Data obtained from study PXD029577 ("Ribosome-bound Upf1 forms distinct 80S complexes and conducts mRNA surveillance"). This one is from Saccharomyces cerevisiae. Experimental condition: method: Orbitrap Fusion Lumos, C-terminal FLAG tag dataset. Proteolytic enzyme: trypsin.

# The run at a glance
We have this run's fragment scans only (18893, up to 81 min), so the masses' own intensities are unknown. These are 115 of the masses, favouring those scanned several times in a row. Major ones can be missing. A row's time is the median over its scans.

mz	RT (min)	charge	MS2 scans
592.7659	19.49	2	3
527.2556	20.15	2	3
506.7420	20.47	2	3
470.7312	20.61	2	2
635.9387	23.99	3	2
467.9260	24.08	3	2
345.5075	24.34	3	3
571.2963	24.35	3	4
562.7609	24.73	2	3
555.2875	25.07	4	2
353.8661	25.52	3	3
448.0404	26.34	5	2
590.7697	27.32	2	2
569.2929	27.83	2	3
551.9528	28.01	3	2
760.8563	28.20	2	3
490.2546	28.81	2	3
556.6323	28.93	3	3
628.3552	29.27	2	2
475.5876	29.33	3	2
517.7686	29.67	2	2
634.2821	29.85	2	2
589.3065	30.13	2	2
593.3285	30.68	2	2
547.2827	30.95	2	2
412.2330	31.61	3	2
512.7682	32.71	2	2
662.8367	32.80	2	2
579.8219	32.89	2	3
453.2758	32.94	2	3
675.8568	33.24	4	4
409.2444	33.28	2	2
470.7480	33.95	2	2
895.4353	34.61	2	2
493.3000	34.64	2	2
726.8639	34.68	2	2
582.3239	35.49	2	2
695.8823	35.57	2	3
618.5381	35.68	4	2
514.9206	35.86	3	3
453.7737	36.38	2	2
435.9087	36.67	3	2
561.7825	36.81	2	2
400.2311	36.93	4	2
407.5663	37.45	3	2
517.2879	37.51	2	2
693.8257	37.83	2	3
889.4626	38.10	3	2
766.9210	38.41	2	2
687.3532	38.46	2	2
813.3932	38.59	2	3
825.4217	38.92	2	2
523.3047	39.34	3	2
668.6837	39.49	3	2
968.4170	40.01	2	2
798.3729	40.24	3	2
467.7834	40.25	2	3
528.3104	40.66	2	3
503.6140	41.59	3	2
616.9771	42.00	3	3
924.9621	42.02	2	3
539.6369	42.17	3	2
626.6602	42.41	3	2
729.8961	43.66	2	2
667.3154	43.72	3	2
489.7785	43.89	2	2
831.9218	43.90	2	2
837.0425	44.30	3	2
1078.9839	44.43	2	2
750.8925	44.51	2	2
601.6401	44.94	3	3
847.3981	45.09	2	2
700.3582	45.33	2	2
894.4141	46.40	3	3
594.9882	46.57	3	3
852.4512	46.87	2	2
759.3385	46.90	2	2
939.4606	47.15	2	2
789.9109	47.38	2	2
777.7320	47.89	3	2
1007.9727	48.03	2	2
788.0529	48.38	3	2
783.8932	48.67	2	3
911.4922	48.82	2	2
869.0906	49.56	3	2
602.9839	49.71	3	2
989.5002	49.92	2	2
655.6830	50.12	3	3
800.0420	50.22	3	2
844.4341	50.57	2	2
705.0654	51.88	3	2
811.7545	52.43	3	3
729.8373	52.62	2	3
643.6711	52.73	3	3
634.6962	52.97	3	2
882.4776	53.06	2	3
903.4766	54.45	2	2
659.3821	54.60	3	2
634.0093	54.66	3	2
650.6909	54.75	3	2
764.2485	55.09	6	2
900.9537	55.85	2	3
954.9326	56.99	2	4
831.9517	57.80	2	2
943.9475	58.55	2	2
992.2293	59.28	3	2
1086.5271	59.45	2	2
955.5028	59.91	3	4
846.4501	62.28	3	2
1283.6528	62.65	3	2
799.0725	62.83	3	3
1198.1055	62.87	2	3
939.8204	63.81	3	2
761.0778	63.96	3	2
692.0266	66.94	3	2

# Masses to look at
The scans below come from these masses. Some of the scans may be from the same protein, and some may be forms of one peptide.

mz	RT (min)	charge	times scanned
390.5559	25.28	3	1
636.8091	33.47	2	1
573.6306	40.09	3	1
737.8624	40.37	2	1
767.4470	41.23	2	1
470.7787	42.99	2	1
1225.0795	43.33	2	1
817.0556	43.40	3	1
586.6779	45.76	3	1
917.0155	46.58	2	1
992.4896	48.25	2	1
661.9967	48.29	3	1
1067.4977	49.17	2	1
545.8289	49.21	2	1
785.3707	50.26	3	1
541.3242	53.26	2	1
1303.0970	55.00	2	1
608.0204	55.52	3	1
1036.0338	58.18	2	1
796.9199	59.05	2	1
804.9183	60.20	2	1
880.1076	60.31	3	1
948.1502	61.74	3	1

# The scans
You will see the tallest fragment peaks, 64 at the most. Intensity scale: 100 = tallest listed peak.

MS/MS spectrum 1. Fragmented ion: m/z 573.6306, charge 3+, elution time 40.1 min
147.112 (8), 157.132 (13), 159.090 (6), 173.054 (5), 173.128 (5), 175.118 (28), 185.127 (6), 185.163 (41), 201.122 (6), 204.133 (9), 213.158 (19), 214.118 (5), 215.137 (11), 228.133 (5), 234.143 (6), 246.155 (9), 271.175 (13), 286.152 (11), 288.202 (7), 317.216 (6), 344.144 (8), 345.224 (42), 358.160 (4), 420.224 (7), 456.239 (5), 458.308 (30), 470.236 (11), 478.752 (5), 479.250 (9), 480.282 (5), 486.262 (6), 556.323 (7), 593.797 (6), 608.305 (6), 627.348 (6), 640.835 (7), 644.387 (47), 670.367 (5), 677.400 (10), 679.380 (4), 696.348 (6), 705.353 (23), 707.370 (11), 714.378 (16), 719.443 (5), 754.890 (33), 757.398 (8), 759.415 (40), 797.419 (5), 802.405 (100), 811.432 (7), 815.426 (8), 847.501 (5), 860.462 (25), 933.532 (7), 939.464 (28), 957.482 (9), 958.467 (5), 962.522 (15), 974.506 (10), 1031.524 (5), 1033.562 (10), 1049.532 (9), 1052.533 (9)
Peak assignments: {"147.11": "y1 +K", "234.14": "y2 +S", "420.22": "y3 +W", "670.37": "y5 +HI", "757.40": "y6 +S", "486.26": "b4", "714.38": "b6 +ID", "815.43": "b7 +T", "1049.53": "b9 +FS", "593.80": "b10++ +H", "608.31": "y10-H2O++", "797.42": "b7-H2O", "1031.52": "b9-H2O", "159.09": "imm(W)"}
ID: LRDTIDTFSHIWSK
Certainty: 90%
Protein: U3 small nucleolar RNA-associated protein 20 (UTP20, P35194)

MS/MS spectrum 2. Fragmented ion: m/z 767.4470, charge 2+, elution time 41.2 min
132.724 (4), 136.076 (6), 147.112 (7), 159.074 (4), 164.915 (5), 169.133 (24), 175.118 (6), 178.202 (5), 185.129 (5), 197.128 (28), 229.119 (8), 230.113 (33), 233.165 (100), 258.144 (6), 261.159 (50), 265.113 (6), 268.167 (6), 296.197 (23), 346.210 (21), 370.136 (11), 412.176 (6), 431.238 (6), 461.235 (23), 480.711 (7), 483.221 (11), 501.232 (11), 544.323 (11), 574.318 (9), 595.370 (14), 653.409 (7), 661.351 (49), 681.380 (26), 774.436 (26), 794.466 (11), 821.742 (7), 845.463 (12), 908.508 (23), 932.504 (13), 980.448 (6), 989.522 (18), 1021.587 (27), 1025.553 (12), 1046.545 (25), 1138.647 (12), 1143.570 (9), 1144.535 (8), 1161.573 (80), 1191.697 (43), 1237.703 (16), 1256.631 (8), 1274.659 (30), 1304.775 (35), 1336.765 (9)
Peak assignments: {"175.12": "y1 +R", "431.24": "y3 +QQ", "544.32": "y4 +L", "681.38": "y5 +H", "794.47": "y6 +L", "908.51": "y7 +N", "1021.59": "y8 +L", "1191.70": "y10 +GL", "1304.78": "y11 +L", "230.11": "b2 +TQ"}
ID: TQLGLLNLHLQQR
Certainty: 99%
Protein: Coatomer subunit epsilon (SEC28, P40509)

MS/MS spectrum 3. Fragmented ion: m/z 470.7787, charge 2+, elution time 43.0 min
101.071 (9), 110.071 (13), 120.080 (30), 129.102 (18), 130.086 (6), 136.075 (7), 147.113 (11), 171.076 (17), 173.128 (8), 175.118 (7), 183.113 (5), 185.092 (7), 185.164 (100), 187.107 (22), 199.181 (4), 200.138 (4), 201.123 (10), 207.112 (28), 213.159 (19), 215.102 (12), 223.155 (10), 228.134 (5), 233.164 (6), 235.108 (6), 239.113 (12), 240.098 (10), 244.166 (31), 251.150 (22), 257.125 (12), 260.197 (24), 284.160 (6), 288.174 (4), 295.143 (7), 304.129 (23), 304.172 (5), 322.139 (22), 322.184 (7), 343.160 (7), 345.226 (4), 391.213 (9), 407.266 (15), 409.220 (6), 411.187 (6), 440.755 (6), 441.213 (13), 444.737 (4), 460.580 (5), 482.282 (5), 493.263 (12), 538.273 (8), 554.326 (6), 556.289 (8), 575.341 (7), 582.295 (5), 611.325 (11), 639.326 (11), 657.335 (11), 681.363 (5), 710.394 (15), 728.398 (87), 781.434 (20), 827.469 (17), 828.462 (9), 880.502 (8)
Peak assignments: {"147.11": "y1 +K", "260.20": "y2 +L", "407.27": "y3 +F", "728.40": "y6 +SSF", "827.47": "y7 +V", "213.16": "b2 +LV", "681.36": "b6", "129.10": "y1-H2O", "130.09": "y1-NH3", "710.39": "y6-H2O", "185.16": "a2", "304.13": "internal SSF-H2O", "322.14": "internal SSF", "120.08": "imm(F)"}
ID: LVSSFFLK
Certainty: 99%
Protein: U3 small nucleolar RNA-associated protein 20 (UTP20, P35194)

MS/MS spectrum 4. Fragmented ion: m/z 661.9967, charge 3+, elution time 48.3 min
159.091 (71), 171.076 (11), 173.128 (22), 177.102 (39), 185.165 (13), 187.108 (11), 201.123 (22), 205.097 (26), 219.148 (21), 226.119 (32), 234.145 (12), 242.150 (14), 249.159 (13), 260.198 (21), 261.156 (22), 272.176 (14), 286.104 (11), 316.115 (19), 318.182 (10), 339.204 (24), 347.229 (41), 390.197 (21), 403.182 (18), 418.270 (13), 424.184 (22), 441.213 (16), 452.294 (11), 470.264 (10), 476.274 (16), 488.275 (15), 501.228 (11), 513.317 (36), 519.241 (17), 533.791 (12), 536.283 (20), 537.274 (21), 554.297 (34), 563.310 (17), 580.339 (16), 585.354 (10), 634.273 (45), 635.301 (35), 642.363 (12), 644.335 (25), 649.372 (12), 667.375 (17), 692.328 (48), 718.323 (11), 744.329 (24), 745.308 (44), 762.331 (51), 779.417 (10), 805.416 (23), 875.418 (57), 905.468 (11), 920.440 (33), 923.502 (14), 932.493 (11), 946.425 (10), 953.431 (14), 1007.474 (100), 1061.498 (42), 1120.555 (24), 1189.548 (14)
Peak assignments: {"261.16": "y3 +GGK", "390.20": "y4 +E", "519.24": "y5 +E", "634.27": "y6 +D", "762.33": "y7 +Q", "875.42": "y8 +I", "1061.50": "y9 +W", "1189.55": "y10 +Q", "441.21": "b4", "554.30": "b5 +L", "667.38": "b6 +L", "923.50": "b8 +QQ", "187.11": "y2-NH3", "501.23": "y5-H2O", "744.33": "y7-H2O", "745.31": "y7-NH3", "424.18": "b4-NH3", "536.28": "b5-H2O", "537.27": "b5-NH3", "649.37": "b6-H2O", "316.12": "internal EEG", "339.20": "internal PQL", "159.09": "imm(W)"}
ID: QSPQLLQQWIQDEEGGK
Certainty: 99%
Protein: tRNA (guanine(37)-N(1))-methyltransferase (TRM5, P38793)

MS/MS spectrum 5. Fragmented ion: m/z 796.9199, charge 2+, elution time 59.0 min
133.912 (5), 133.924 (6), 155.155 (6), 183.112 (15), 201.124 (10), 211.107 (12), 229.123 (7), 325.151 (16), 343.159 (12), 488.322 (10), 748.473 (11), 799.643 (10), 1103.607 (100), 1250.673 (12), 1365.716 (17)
Peak assignments: {"488.32": "y4", "748.47": "y6 +FI", "1103.61": "y9 +PEE", "1250.67": "y10 +F", "343.16": "b3 +EVN", "211.11": "b2-H2O", "325.15": "b3-H2O", "201.12": "a2"}
ID: EVNFPEEFILSIR
Certainty: 90%
Protein: U3 small nucleolar RNA-associated protein 20 (UTP20, P35194)

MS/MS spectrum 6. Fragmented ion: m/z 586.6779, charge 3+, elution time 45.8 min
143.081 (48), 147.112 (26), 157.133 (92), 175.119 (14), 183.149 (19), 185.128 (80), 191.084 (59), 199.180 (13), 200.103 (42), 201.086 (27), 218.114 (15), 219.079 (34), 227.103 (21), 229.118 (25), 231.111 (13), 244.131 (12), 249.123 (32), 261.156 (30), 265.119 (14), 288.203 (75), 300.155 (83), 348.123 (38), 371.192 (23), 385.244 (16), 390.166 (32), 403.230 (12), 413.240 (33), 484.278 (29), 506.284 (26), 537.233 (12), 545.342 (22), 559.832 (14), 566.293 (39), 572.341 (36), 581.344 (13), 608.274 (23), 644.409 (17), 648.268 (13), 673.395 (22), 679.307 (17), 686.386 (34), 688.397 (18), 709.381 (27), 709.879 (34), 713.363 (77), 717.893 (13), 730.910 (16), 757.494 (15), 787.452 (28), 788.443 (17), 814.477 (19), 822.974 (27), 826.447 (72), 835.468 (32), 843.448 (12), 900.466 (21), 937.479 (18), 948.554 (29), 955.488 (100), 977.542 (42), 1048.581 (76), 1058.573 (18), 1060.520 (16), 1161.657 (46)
Peak assignments: {"147.11": "y1 +K", "261.16": "y2 +N", "572.34": "y5 +PTL", "686.39": "y6 +N", "814.48": "y7 +K", "977.54": "y8 +Y", "1048.58": "y9 +A", "1161.66": "y10 +L", "673.40": "y12++ +AL", "730.91": "y13++ +D", "787.45": "y14++ +L", "822.97": "y15++ +A", "185.13": "b2 +LA", "413.24": "b4 +LD", "484.28": "b5 +A", "244.13": "y2-NH3", "157.13": "a2", "385.24": "a4", "300.16": "internal ALD", "371.19": "internal ALDA"}
ID: LALDALLAYKNPTLNK
Certainty: 99%
Protein: U3 small nucleolar RNA-associated protein 20 (UTP20, P35194)

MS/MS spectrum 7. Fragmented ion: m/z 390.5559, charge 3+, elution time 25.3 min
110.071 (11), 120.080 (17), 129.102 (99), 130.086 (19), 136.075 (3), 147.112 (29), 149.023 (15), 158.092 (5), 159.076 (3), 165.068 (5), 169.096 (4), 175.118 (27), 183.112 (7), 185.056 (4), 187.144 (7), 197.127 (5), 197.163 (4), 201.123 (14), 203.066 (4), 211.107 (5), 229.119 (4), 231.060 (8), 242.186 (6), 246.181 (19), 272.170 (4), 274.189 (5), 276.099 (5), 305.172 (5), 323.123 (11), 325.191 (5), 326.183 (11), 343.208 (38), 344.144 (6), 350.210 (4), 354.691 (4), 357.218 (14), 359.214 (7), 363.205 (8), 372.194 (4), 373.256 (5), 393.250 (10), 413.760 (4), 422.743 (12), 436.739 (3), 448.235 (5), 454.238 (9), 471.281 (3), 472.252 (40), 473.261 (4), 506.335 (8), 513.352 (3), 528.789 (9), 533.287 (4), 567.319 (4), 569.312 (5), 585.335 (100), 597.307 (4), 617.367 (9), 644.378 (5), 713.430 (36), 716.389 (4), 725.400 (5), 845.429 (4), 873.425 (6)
Peak assignments: {"175.12": "y1 +R", "343.21": "y3 +PA", "472.25": "y4 +E", "713.43": "y6 +KI", "357.22": "y6++", "413.76": "y7++ +L", "471.28": "y8++ +D", "528.79": "y9++ +D", "229.12": "b2 +ID", "344.14": "b3 +D", "158.09": "y1-NH3", "326.18": "y3-NH3", "454.24": "y4-H2O", "211.11": "b2-H2O", "567.32": "b5-H2O", "201.12": "a2", "169.10": "internal PA", "203.07": "internal DD-CO", "231.06": "internal DD", "242.19": "internal LK"}
ID: IDDLKIEPAR
Certainty: 99%
Protein: U3 small nucleolar RNA-associated protein 20 (UTP20, P35194)

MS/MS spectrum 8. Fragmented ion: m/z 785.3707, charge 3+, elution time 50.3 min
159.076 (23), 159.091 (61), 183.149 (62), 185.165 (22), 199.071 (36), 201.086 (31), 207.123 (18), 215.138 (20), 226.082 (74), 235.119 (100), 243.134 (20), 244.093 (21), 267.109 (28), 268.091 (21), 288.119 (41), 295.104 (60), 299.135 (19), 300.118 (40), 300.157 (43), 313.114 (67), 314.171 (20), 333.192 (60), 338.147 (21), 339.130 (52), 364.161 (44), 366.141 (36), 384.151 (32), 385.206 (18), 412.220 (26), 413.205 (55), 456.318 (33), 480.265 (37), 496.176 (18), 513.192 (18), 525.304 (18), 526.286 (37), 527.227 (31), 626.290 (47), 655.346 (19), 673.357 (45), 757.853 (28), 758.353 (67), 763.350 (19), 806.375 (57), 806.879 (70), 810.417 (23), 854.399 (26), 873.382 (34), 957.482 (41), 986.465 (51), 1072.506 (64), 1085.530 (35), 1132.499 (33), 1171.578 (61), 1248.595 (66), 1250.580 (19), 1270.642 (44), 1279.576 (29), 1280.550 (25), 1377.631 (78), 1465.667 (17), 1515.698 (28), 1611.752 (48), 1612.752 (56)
Peak assignments: {"333.19": "y2 +WK", "480.27": "y3 +F", "758.35": "y5 +YD", "873.38": "y6 +D", "986.47": "y7 +L", "1085.53": "y8 +V", "1248.60": "y9 +Y", "1377.63": "y10 +E", "757.85": "y11++ +H", "1611.75": "y12 +P", "806.38": "y12++", "244.09": "b2 +EN", "226.08": "b2-H2O", "313.11": "b3-H2O", "384.15": "b4-H2O", "513.19": "b5-H2O", "288.12": "internal SAE", "314.17": "internal AEI", "364.16": "internal PHE", "527.23": "internal PHEY", "626.29": "internal PHEYV", "159.09": "imm(W)", "806.88": "y12++ 13C", "1612.75": "y12 13C"}
ID: ENSAEIVPHEYVLDYDFWK
Certainty: 99%
Protein: tRNA (guanine(37)-N(1))-methyltransferase (TRM5, P38793)

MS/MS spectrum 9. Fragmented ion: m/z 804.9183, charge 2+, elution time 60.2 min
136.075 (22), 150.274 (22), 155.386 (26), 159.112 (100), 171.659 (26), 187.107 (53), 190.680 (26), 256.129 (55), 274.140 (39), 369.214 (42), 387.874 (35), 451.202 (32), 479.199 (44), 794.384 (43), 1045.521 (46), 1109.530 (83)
Peak assignments: {"794.38": "y6", "1109.53": "y9 +SDI", "187.11": "b2 +SV", "274.14": "b3 +S", "256.13": "b3-H2O", "369.21": "b4-H2O", "159.11": "a2"}
ID: SVSLLSDIWM(+15.99)NISK
Certainty: 90%
Protein: U3 small nucleolar RNA-associated protein 20 (UTP20, P35194)

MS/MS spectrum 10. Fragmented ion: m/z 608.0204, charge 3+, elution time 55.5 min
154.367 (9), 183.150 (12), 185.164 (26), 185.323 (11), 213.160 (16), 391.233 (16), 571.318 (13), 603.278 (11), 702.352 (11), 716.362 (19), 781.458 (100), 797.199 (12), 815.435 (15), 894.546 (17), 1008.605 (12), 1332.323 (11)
Peak assignments: {"571.32": "y5", "781.46": "y7 +PL", "391.23": "y7++", "894.55": "y8 +I", "213.16": "b2 +LV", "702.35": "b6", "815.44": "b7 +L", "185.16": "a2"}
ID: LVLTC(+57.02)DLLIPLLSHSK
Certainty: 90%
Protein: U3 small nucleolar RNA-associated protein 20 (UTP20, P35194)

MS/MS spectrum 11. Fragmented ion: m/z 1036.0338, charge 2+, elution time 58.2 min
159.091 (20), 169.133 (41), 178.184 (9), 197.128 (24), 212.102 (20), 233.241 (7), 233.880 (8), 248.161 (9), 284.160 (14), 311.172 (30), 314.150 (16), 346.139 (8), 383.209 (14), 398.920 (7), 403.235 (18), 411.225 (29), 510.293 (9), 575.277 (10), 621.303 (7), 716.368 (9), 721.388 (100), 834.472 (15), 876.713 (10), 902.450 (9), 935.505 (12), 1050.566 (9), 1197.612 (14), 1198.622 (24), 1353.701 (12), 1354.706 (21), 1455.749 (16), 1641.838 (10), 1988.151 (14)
Peak assignments: {"248.16": "y2 +TK", "411.23": "y3 +Y", "510.29": "y4 +V", "721.39": "y6 +PN", "834.47": "y7 +L", "1197.61": "y10 +FDT", "1353.70": "y12 +GV", "314.15": "b3-H2O", "169.13": "internal PV-CO", "197.13": "internal PV", "212.10": "internal PN", "284.16": "internal SPV", "311.17": "internal PNV", "383.21": "internal PVW", "159.09": "imm(W)"}
ID: FSPVWTGVFDTLPNVYTK
Certainty: 99%
Protein: U3 small nucleolar RNA-associated protein 20 (UTP20, P35194)

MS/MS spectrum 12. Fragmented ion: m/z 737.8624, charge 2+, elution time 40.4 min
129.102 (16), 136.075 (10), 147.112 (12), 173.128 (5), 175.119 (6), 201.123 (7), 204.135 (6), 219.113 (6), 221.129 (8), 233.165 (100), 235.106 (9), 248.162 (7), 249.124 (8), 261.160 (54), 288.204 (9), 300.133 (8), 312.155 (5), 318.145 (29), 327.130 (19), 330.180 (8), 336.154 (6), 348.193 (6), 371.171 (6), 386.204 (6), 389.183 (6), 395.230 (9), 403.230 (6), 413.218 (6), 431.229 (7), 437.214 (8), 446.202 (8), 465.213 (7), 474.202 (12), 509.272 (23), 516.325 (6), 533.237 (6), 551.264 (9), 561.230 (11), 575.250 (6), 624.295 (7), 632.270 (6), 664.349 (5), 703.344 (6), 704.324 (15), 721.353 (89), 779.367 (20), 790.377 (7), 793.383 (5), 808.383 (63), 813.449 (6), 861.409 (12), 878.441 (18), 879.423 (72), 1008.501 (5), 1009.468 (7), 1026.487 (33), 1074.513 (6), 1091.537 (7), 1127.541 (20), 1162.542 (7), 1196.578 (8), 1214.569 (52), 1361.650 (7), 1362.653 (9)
Peak assignments: {"147.11": "y1 +K", "248.16": "y2 +T", "395.23": "y3 +F", "509.27": "y4 +N", "624.30": "y5 +D", "721.35": "y6 +P", "808.38": "y7 +S", "879.42": "y8 +A", "1026.49": "y9 +F", "1127.54": "y10 +T", "1214.57": "y11 +S", "1361.65": "y12 +F", "261.16": "b2 +IF", "348.19": "b3 +S", "129.10": "y1-H2O", "703.34": "y6-H2O", "704.32": "y6-NH3", "790.38": "y7-H2O", "861.41": "y8-H2O", "1009.47": "y9-NH3", "330.18": "b3-H2O", "431.23": "b4-H2O", "233.17": "a2", "219.11": "internal FA", "221.13": "internal TF-CO", "235.11": "internal FS", "249.12": "internal TF", "318.15": "internal FST-H2O", "327.13": "internal PDN", "336.15": "internal FST", "474.20": "internal PDNF", "575.25": "internal PDNFT", "1362.65": "y12 13C"}
ID: IFSTFASPDNFTK
Certainty: 99%
Protein: U3 small nucleolar RNA-associated protein 20 (UTP20, P35194)

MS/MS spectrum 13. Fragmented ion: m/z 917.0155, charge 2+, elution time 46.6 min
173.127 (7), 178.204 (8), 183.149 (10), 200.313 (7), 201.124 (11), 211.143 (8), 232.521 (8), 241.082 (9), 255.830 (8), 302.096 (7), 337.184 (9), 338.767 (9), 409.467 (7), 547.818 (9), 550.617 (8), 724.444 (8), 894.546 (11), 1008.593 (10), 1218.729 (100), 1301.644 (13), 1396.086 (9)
Peak assignments: {"724.44": "y6", "894.55": "y8 +AV", "1008.59": "y9 +N", "1218.73": "y11 +PL", "201.12": "b2 +VT", "173.13": "a2", "183.15": "internal LP-CO", "211.14": "internal LP", "302.10": "internal ADD"}
ID: VTADDLPLNAVSLHLVR
Certainty: 90%
Protein: tRNA (guanine(37)-N(1))-methyltransferase (TRM5, P38793)

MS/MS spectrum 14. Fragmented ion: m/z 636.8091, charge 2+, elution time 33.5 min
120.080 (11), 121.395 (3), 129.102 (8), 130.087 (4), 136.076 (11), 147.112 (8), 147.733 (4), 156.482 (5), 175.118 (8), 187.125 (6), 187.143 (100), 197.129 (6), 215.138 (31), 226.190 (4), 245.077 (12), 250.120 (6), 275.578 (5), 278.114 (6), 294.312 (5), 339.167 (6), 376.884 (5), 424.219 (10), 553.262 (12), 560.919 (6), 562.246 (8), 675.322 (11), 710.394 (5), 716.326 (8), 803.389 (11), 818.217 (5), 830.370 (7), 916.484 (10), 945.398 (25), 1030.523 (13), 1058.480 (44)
Peak assignments: {"147.11": "y1 +K", "424.22": "y3 +NY", "553.26": "y4 +E", "716.33": "y5 +Y", "830.37": "y6 +N", "945.40": "y7 +D", "1058.48": "y8 +L", "215.14": "b2 +TI", "129.10": "y1-H2O", "130.09": "y1-NH3", "197.13": "b2-H2O", "187.14": "a2", "250.12": "internal NY-CO", "278.11": "internal NY", "136.08": "imm(Y)"}
ID: TILDNYENYK
Certainty: 99%
Protein: U3 small nucleolar RNA-associated protein 20 (UTP20, P35194)

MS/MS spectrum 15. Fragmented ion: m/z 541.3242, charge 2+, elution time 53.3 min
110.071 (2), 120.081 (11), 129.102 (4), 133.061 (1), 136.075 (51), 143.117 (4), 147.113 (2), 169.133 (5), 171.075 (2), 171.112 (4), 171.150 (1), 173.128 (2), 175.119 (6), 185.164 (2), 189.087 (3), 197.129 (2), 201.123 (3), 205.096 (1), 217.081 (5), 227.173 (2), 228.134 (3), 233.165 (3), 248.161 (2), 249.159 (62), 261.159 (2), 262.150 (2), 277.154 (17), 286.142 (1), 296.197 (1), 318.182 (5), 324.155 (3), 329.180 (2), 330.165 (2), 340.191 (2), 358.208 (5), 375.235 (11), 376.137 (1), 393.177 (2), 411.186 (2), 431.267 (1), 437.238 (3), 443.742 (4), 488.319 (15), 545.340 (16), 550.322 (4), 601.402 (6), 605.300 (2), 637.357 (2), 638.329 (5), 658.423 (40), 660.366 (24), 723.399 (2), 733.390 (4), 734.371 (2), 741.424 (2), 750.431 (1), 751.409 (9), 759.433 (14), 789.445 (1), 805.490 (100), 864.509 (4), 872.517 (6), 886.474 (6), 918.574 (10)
Peak assignments: {"175.12": "y1 +R", "375.24": "y3 +TV", "488.32": "y4 +L", "601.40": "y5 +L", "658.42": "y6 +G", "805.49": "y7 +F", "918.57": "y8 +L", "277.15": "b2 +YL", "358.21": "y3-NH3", "249.16": "a2", "143.12": "internal GL-CO", "171.11": "internal GL", "173.13": "internal TV-CO", "201.12": "internal TV", "205.10": "internal FG", "227.17": "internal LL", "233.17": "internal LF-CO", "261.16": "internal LF", "318.18": "internal LFG", "431.27": "internal LFGL", "120.08": "imm(F)", "136.08": "imm(Y)"}
ID: YLFGLLTVR
Certainty: 99%
Protein: U3 small nucleolar RNA-associated protein 20 (UTP20, P35194)

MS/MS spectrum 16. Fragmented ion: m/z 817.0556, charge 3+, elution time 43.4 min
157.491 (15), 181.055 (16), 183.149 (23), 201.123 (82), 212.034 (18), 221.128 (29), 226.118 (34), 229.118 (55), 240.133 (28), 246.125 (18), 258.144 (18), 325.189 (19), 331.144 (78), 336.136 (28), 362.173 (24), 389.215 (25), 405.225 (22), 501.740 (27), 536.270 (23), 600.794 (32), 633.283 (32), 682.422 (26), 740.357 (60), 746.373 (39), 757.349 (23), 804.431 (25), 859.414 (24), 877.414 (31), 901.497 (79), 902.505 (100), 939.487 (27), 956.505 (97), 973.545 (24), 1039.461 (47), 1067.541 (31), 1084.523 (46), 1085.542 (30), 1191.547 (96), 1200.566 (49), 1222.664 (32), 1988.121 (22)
Peak assignments: {"389.22": "y4", "633.28": "y6 +ED", "746.37": "y7 +L", "956.51": "y9 +PL", "1039.46": "b9", "939.49": "y9-NH3", "1067.54": "y10-NH3", "183.15": "a2"}
ID: LPDENQNLDYYQPLLEDGANK
Certainty: 90%
Protein: U3 small nucleolar RNA-associated protein 20 (UTP20, P35194)

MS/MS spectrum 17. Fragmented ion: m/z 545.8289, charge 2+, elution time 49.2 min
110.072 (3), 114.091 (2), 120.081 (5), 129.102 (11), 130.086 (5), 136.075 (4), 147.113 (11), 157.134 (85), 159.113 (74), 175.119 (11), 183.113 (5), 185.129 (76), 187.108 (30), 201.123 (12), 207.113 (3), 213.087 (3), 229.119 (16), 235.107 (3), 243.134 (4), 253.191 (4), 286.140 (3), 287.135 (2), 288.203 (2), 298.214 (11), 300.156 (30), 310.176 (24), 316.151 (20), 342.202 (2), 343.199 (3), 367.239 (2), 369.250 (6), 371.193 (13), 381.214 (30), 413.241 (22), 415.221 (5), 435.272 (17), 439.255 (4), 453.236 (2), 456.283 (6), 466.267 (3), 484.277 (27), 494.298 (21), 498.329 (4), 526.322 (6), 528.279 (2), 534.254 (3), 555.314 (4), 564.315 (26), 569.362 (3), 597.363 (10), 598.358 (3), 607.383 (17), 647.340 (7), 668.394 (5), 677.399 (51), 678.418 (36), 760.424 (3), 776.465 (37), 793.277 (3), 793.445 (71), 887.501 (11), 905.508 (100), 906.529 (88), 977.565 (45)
Relative to scan 6, this peptide measures about 667.37 Da lighter. The peaks in common include scan 6's b2, b4, b5 and y1. Moved by the same mass: scan 6's y8 to 310.18 (y2 here), y9 to 381.21 (y3 here), y10 to 494.30 (y4 here).
Peak assignments: {"147.11": "y1 +K", "310.18": "y2 +Y", "381.21": "y3 +A", "494.30": "y4 +L", "607.38": "y5 +L", "678.42": "y6 +A", "793.45": "y7 +D", "906.53": "y8 +L", "977.57": "y9 +A", "185.13": "b2 +LA", "298.21": "b3 +L", "413.24": "b4 +D", "484.28": "b5 +A", "597.36": "b6 +L", "129.10": "y1-H2O", "130.09": "y1-NH3", "466.27": "b5-H2O", "157.13": "a2", "456.28": "a5", "201.12": "internal LD-CO", "207.11": "internal AY-CO", "229.12": "internal LD", "235.11": "internal AY", "300.16": "internal ALD", "369.25": "internal ALLA", "371.19": "internal ALDA", "136.08": "imm(Y)"}
ID: LALDALLAYK
Certainty: 99%
Protein: U3 small nucleolar RNA-associated protein 20 (UTP20, P35194)
Apparently also in the isolation window: SVEVLEFLR (2+), giving y1 175.12, b2 187.11, y2 288.20, b3 316.15, b4 415.22, y3 435.27, y4 564.32, y5 677.40, y6 776.47, y7 905.51

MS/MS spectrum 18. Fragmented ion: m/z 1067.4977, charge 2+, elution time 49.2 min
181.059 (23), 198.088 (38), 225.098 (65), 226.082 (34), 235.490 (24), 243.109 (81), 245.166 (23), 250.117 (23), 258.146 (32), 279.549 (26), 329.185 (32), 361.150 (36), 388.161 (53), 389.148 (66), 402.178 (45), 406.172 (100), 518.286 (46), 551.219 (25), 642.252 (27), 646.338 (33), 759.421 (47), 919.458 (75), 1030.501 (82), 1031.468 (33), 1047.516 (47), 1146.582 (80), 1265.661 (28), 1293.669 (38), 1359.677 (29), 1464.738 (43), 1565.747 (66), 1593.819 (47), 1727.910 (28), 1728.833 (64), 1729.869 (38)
Peak assignments: {"518.29": "y4", "646.34": "y5 +Q", "759.42": "y6 +L", "919.46": "y7 +C(+57.02)", "1047.52": "y8 +Q", "1146.58": "y9 +V", "1293.67": "y10 +F", "1464.74": "y12 +GN", "1565.75": "y13 +T", "1728.83": "y14 +Y", "243.11": "b2 +QN", "406.17": "b3 +Y", "258.15": "y2-H2O", "1030.50": "y8-NH3", "225.10": "b2-H2O", "226.08": "b2-NH3", "388.16": "b3-H2O", "389.15": "b3-NH3", "551.22": "b4-H2O", "402.18": "internal QC(+57.02)L"}
ID: QNYYTGNFVQC(+57.02)LQEIEK
Certainty: 99%
Protein: Coatomer subunit epsilon (SEC28, P40509)

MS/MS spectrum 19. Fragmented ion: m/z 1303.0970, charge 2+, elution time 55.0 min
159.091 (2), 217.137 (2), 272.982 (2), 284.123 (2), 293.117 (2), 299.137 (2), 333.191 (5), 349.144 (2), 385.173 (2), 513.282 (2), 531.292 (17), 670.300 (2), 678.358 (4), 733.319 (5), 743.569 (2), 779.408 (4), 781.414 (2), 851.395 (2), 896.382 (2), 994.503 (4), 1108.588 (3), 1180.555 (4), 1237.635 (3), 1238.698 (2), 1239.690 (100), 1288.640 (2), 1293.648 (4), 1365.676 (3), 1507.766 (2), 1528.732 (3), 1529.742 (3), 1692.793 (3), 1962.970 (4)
Peak assignments: {"333.19": "y2 +WK", "531.29": "y4 +PT", "678.36": "y5 +F", "779.41": "y6 +T", "994.50": "y8 +SQ", "1365.68": "y11 +EEL", "1528.73": "y12 +Y", "513.28": "y4-H2O", "284.12": "b3-H2O", "385.17": "b4-H2O", "733.32": "b7-H2O", "896.38": "b8-H2O", "159.09": "imm(W)", "1529.74": "y12 13C"}
ID: ETATSNFYYYEELSQTFPTWK
Certainty: 90%
Protein: Coatomer subunit epsilon (SEC28, P40509)

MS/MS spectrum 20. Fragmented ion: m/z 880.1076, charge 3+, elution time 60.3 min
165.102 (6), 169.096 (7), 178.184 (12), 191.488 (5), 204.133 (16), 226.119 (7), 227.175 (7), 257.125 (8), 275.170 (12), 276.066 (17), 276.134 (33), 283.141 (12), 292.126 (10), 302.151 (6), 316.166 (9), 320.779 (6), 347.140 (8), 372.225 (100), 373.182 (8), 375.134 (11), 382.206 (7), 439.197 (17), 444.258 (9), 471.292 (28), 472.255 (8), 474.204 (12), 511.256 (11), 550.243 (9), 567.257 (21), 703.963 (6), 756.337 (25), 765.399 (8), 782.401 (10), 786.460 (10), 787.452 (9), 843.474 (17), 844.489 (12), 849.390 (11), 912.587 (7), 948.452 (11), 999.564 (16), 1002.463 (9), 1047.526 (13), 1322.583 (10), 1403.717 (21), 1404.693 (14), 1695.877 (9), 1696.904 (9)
Peak assignments: {"204.13": "y2 +GK", "275.17": "y3 +A", "372.23": "y4 +P", "471.29": "y5 +V", "786.46": "y8 +PFA", "843.47": "y9 +G", "999.56": "y11 +GV", "292.13": "b2 +QY", "439.20": "b3 +F", "567.26": "b4 +Q", "849.39": "b7 +PGQ", "948.45": "b8 +V", "1047.53": "b9 +V", "1322.58": "b11 +C(+57.02)D", "169.10": "internal PA", "226.12": "internal QP", "276.07": "internal C(+57.02)D", "276.13": "internal FQ", "283.14": "internal QPG", "302.15": "internal GPF", "316.17": "internal PFA", "375.13": "internal VC(+57.02)D", "382.21": "internal PGQV", "474.20": "internal VVC(+57.02)D"}
ID: QYFQPGQVVC(+57.02)DVFAGVGPFAVPAGK
Certainty: 98%
Protein: tRNA (guanine(37)-N(1))-methyltransferase (TRM5, P38793)

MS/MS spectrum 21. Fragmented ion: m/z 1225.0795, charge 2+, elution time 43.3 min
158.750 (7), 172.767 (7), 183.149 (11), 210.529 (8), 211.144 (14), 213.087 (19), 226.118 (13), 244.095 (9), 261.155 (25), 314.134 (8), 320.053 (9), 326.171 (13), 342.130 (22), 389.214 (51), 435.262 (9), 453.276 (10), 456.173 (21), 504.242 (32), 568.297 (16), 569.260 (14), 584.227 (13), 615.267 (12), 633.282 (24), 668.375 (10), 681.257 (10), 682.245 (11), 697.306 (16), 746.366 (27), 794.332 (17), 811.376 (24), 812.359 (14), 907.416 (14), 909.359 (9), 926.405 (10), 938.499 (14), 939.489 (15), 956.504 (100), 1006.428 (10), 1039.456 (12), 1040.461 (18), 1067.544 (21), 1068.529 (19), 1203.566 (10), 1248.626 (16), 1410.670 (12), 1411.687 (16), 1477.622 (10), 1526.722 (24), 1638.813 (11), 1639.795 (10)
The same neutral mass as scan 16, in a different charge state and at about the same time. The peaks in common include that scan's y4, y6, y7 and y9.
Peak assignments: {"261.16": "y2 +NK", "389.21": "y4 +GA", "504.24": "y5 +D", "633.28": "y6 +E", "746.37": "y7 +L", "956.50": "y9 +PL", "1638.81": "y14", "211.14": "b2 +LP", "326.17": "b3 +D", "569.26": "b5 +EN", "615.27": "y6-H2O", "938.50": "y9-H2O", "1067.54": "y10-NH3", "794.33": "b7-NH3", "907.42": "b8-NH3", "183.15": "a2", "213.09": "internal PD", "226.12": "internal QP", "244.10": "internal EN", "342.13": "internal PDE", "456.17": "internal PDEN", "568.30": "internal PLLED", "584.23": "internal PDENQ"}
ID: LPDENQNLDYYQPLLEDGANK
Certainty: 99%
Protein: U3 small nucleolar RNA-associated protein 20 (UTP20, P35194)

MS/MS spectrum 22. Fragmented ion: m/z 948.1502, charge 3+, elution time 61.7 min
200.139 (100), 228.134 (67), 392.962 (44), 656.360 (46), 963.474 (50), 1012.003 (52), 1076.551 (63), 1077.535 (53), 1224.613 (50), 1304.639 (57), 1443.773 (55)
Peak assignments: {"963.47": "y9", "1076.55": "y10 +L", "228.13": "b2 +NL", "1304.64": "b11", "1077.54": "y19-NH3++", "200.14": "a2"}
ID: NLLDDTLFKDEITTFLTENGSQSIK
Certainty: 60%
Protein: U3 small nucleolar RNA-associated protein 20 (UTP20, P35194), if the peptide is right

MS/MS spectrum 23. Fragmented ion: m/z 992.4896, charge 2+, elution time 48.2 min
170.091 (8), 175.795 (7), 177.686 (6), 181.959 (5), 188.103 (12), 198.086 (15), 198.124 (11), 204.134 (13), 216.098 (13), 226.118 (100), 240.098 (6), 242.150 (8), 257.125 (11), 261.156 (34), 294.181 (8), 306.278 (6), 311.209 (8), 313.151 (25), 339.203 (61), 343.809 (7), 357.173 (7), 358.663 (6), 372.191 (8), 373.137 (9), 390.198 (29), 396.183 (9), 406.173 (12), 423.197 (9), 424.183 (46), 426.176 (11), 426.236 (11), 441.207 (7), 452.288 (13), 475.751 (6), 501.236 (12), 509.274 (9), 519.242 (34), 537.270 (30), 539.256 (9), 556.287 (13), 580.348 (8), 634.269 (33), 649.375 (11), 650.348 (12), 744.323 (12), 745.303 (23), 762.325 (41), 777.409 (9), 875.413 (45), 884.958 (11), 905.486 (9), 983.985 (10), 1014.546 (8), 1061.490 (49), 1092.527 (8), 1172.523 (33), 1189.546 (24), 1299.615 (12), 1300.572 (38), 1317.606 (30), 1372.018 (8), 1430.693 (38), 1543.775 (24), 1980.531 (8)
Same neutral mass as scan 4, in a different charge state and at about the same time. Shared peaks include scan 4's y3, y4, y5, y6, y7, y8, y9 and y10.
Peak assignments: {"204.13": "y2 +GK", "261.16": "y3 +G", "390.20": "y4 +E", "519.24": "y5 +E", "634.27": "y6 +D", "762.33": "y7 +Q", "875.41": "y8 +I", "1061.49": "y9 +W", "1189.55": "y10 +Q", "1317.61": "y11 +Q", "1430.69": "y12 +L", "1543.78": "y13 +L", "216.10": "b2 +QS", "313.15": "b3 +P", "441.21": "b4 +Q", "372.19": "y4-H2O", "745.30": "y7-NH3", "1172.52": "y10-NH3", "1300.57": "y11-NH3", "198.09": "b2-H2O", "423.20": "b4-H2O", "424.18": "b4-NH3", "537.27": "b5-NH3", "650.35": "b6-NH3", "905.49": "b8-H2O", "188.10": "a2", "983.99": "precursor-NH3++", "198.12": "internal PQ-CO", "226.12": "internal PQ", "242.15": "internal QL", "257.13": "internal QQ", "339.20": "internal PQL", "373.14": "internal QDE", "426.24": "internal SPQL", "452.29": "internal PQLL", "556.29": "internal LQQW", "580.35": "internal PQLLQ"}
ID: QSPQLLQQWIQDEEGGK
Certainty: 99%
Protein: tRNA (guanine(37)-N(1))-methyltransferase (TRM5, P38793)

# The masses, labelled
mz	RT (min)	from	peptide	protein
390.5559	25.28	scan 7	IDDLKIEPAR	UTP20
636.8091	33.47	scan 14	TILDNYENYK	UTP20
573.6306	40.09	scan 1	LRDTIDTFSHIWSK	UTP20
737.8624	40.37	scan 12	IFSTFASPDNFTK	UTP20
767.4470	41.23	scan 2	TQLGLLNLHLQQR	SEC28
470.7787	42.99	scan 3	LVSSFFLK	UTP20
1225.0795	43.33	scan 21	LPDENQNLDYYQPLLEDGANK	UTP20
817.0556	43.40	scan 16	LPDENQNLDYYQPLLEDGANK	UTP20
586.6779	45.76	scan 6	LALDALLAYKNPTLNK	UTP20
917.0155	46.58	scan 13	VTADDLPLNAVSLHLVR	TRM5
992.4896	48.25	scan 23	QSPQLLQQWIQDEEGGK	TRM5
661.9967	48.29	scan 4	QSPQLLQQWIQDEEGGK	TRM5
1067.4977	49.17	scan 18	QNYYTGNFVQC(+57.02)LQEIEK	SEC28
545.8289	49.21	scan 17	LALDALLAYK	UTP20
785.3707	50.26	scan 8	ENSAEIVPHEYVLDYDFWK	TRM5
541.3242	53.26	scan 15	YLFGLLTVR	UTP20
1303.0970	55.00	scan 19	ETATSNFYYYEELSQTFPTWK	SEC28
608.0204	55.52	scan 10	LVLTC(+57.02)DLLIPLLSHSK	UTP20
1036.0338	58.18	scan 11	FSPVWTGVFDTLPNVYTK	UTP20
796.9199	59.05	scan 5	EVNFPEEFILSIR	UTP20
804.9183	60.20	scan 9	SVSLLSDIWM(+15.99)NISK	UTP20
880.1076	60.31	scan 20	QYFQPGQVVC(+57.02)DVFAGVGPFAVPAGK	TRM5
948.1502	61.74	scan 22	NLLDDTLFKDEITTFLTENGSQSIK (uncertain)	UTP20, if the peptide is right

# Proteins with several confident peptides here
- Scans 1, 3, 5, 6, 7, 9, 10, 11, 12, 14, 15, 16, 17 and 21: 13 peptides of U3 small nucleolar RNA-associated protein 20 (UTP20, P35194). These scans cover residues 23-32, 170-185, 271-284, 450-462, 504-516, 540-549, 657-691, 706-726, 736-749 and 868-883 of its 2493 residues. Scan 22 may belong here too.
- Scans 2, 18 and 19: 3 peptides of Coatomer subunit epsilon (SEC28, P40509). These scans cover residues 8-24 and 178-211 of its 296 residues.
- Scans 4, 8, 13, 20 and 23: 4 peptides of tRNA (guanine(37)-N(1))-methyltransferase (TRM5, P38793). These scans cover residues 139-157, 274-298, 342-358 and 464-480 of its 499 residues.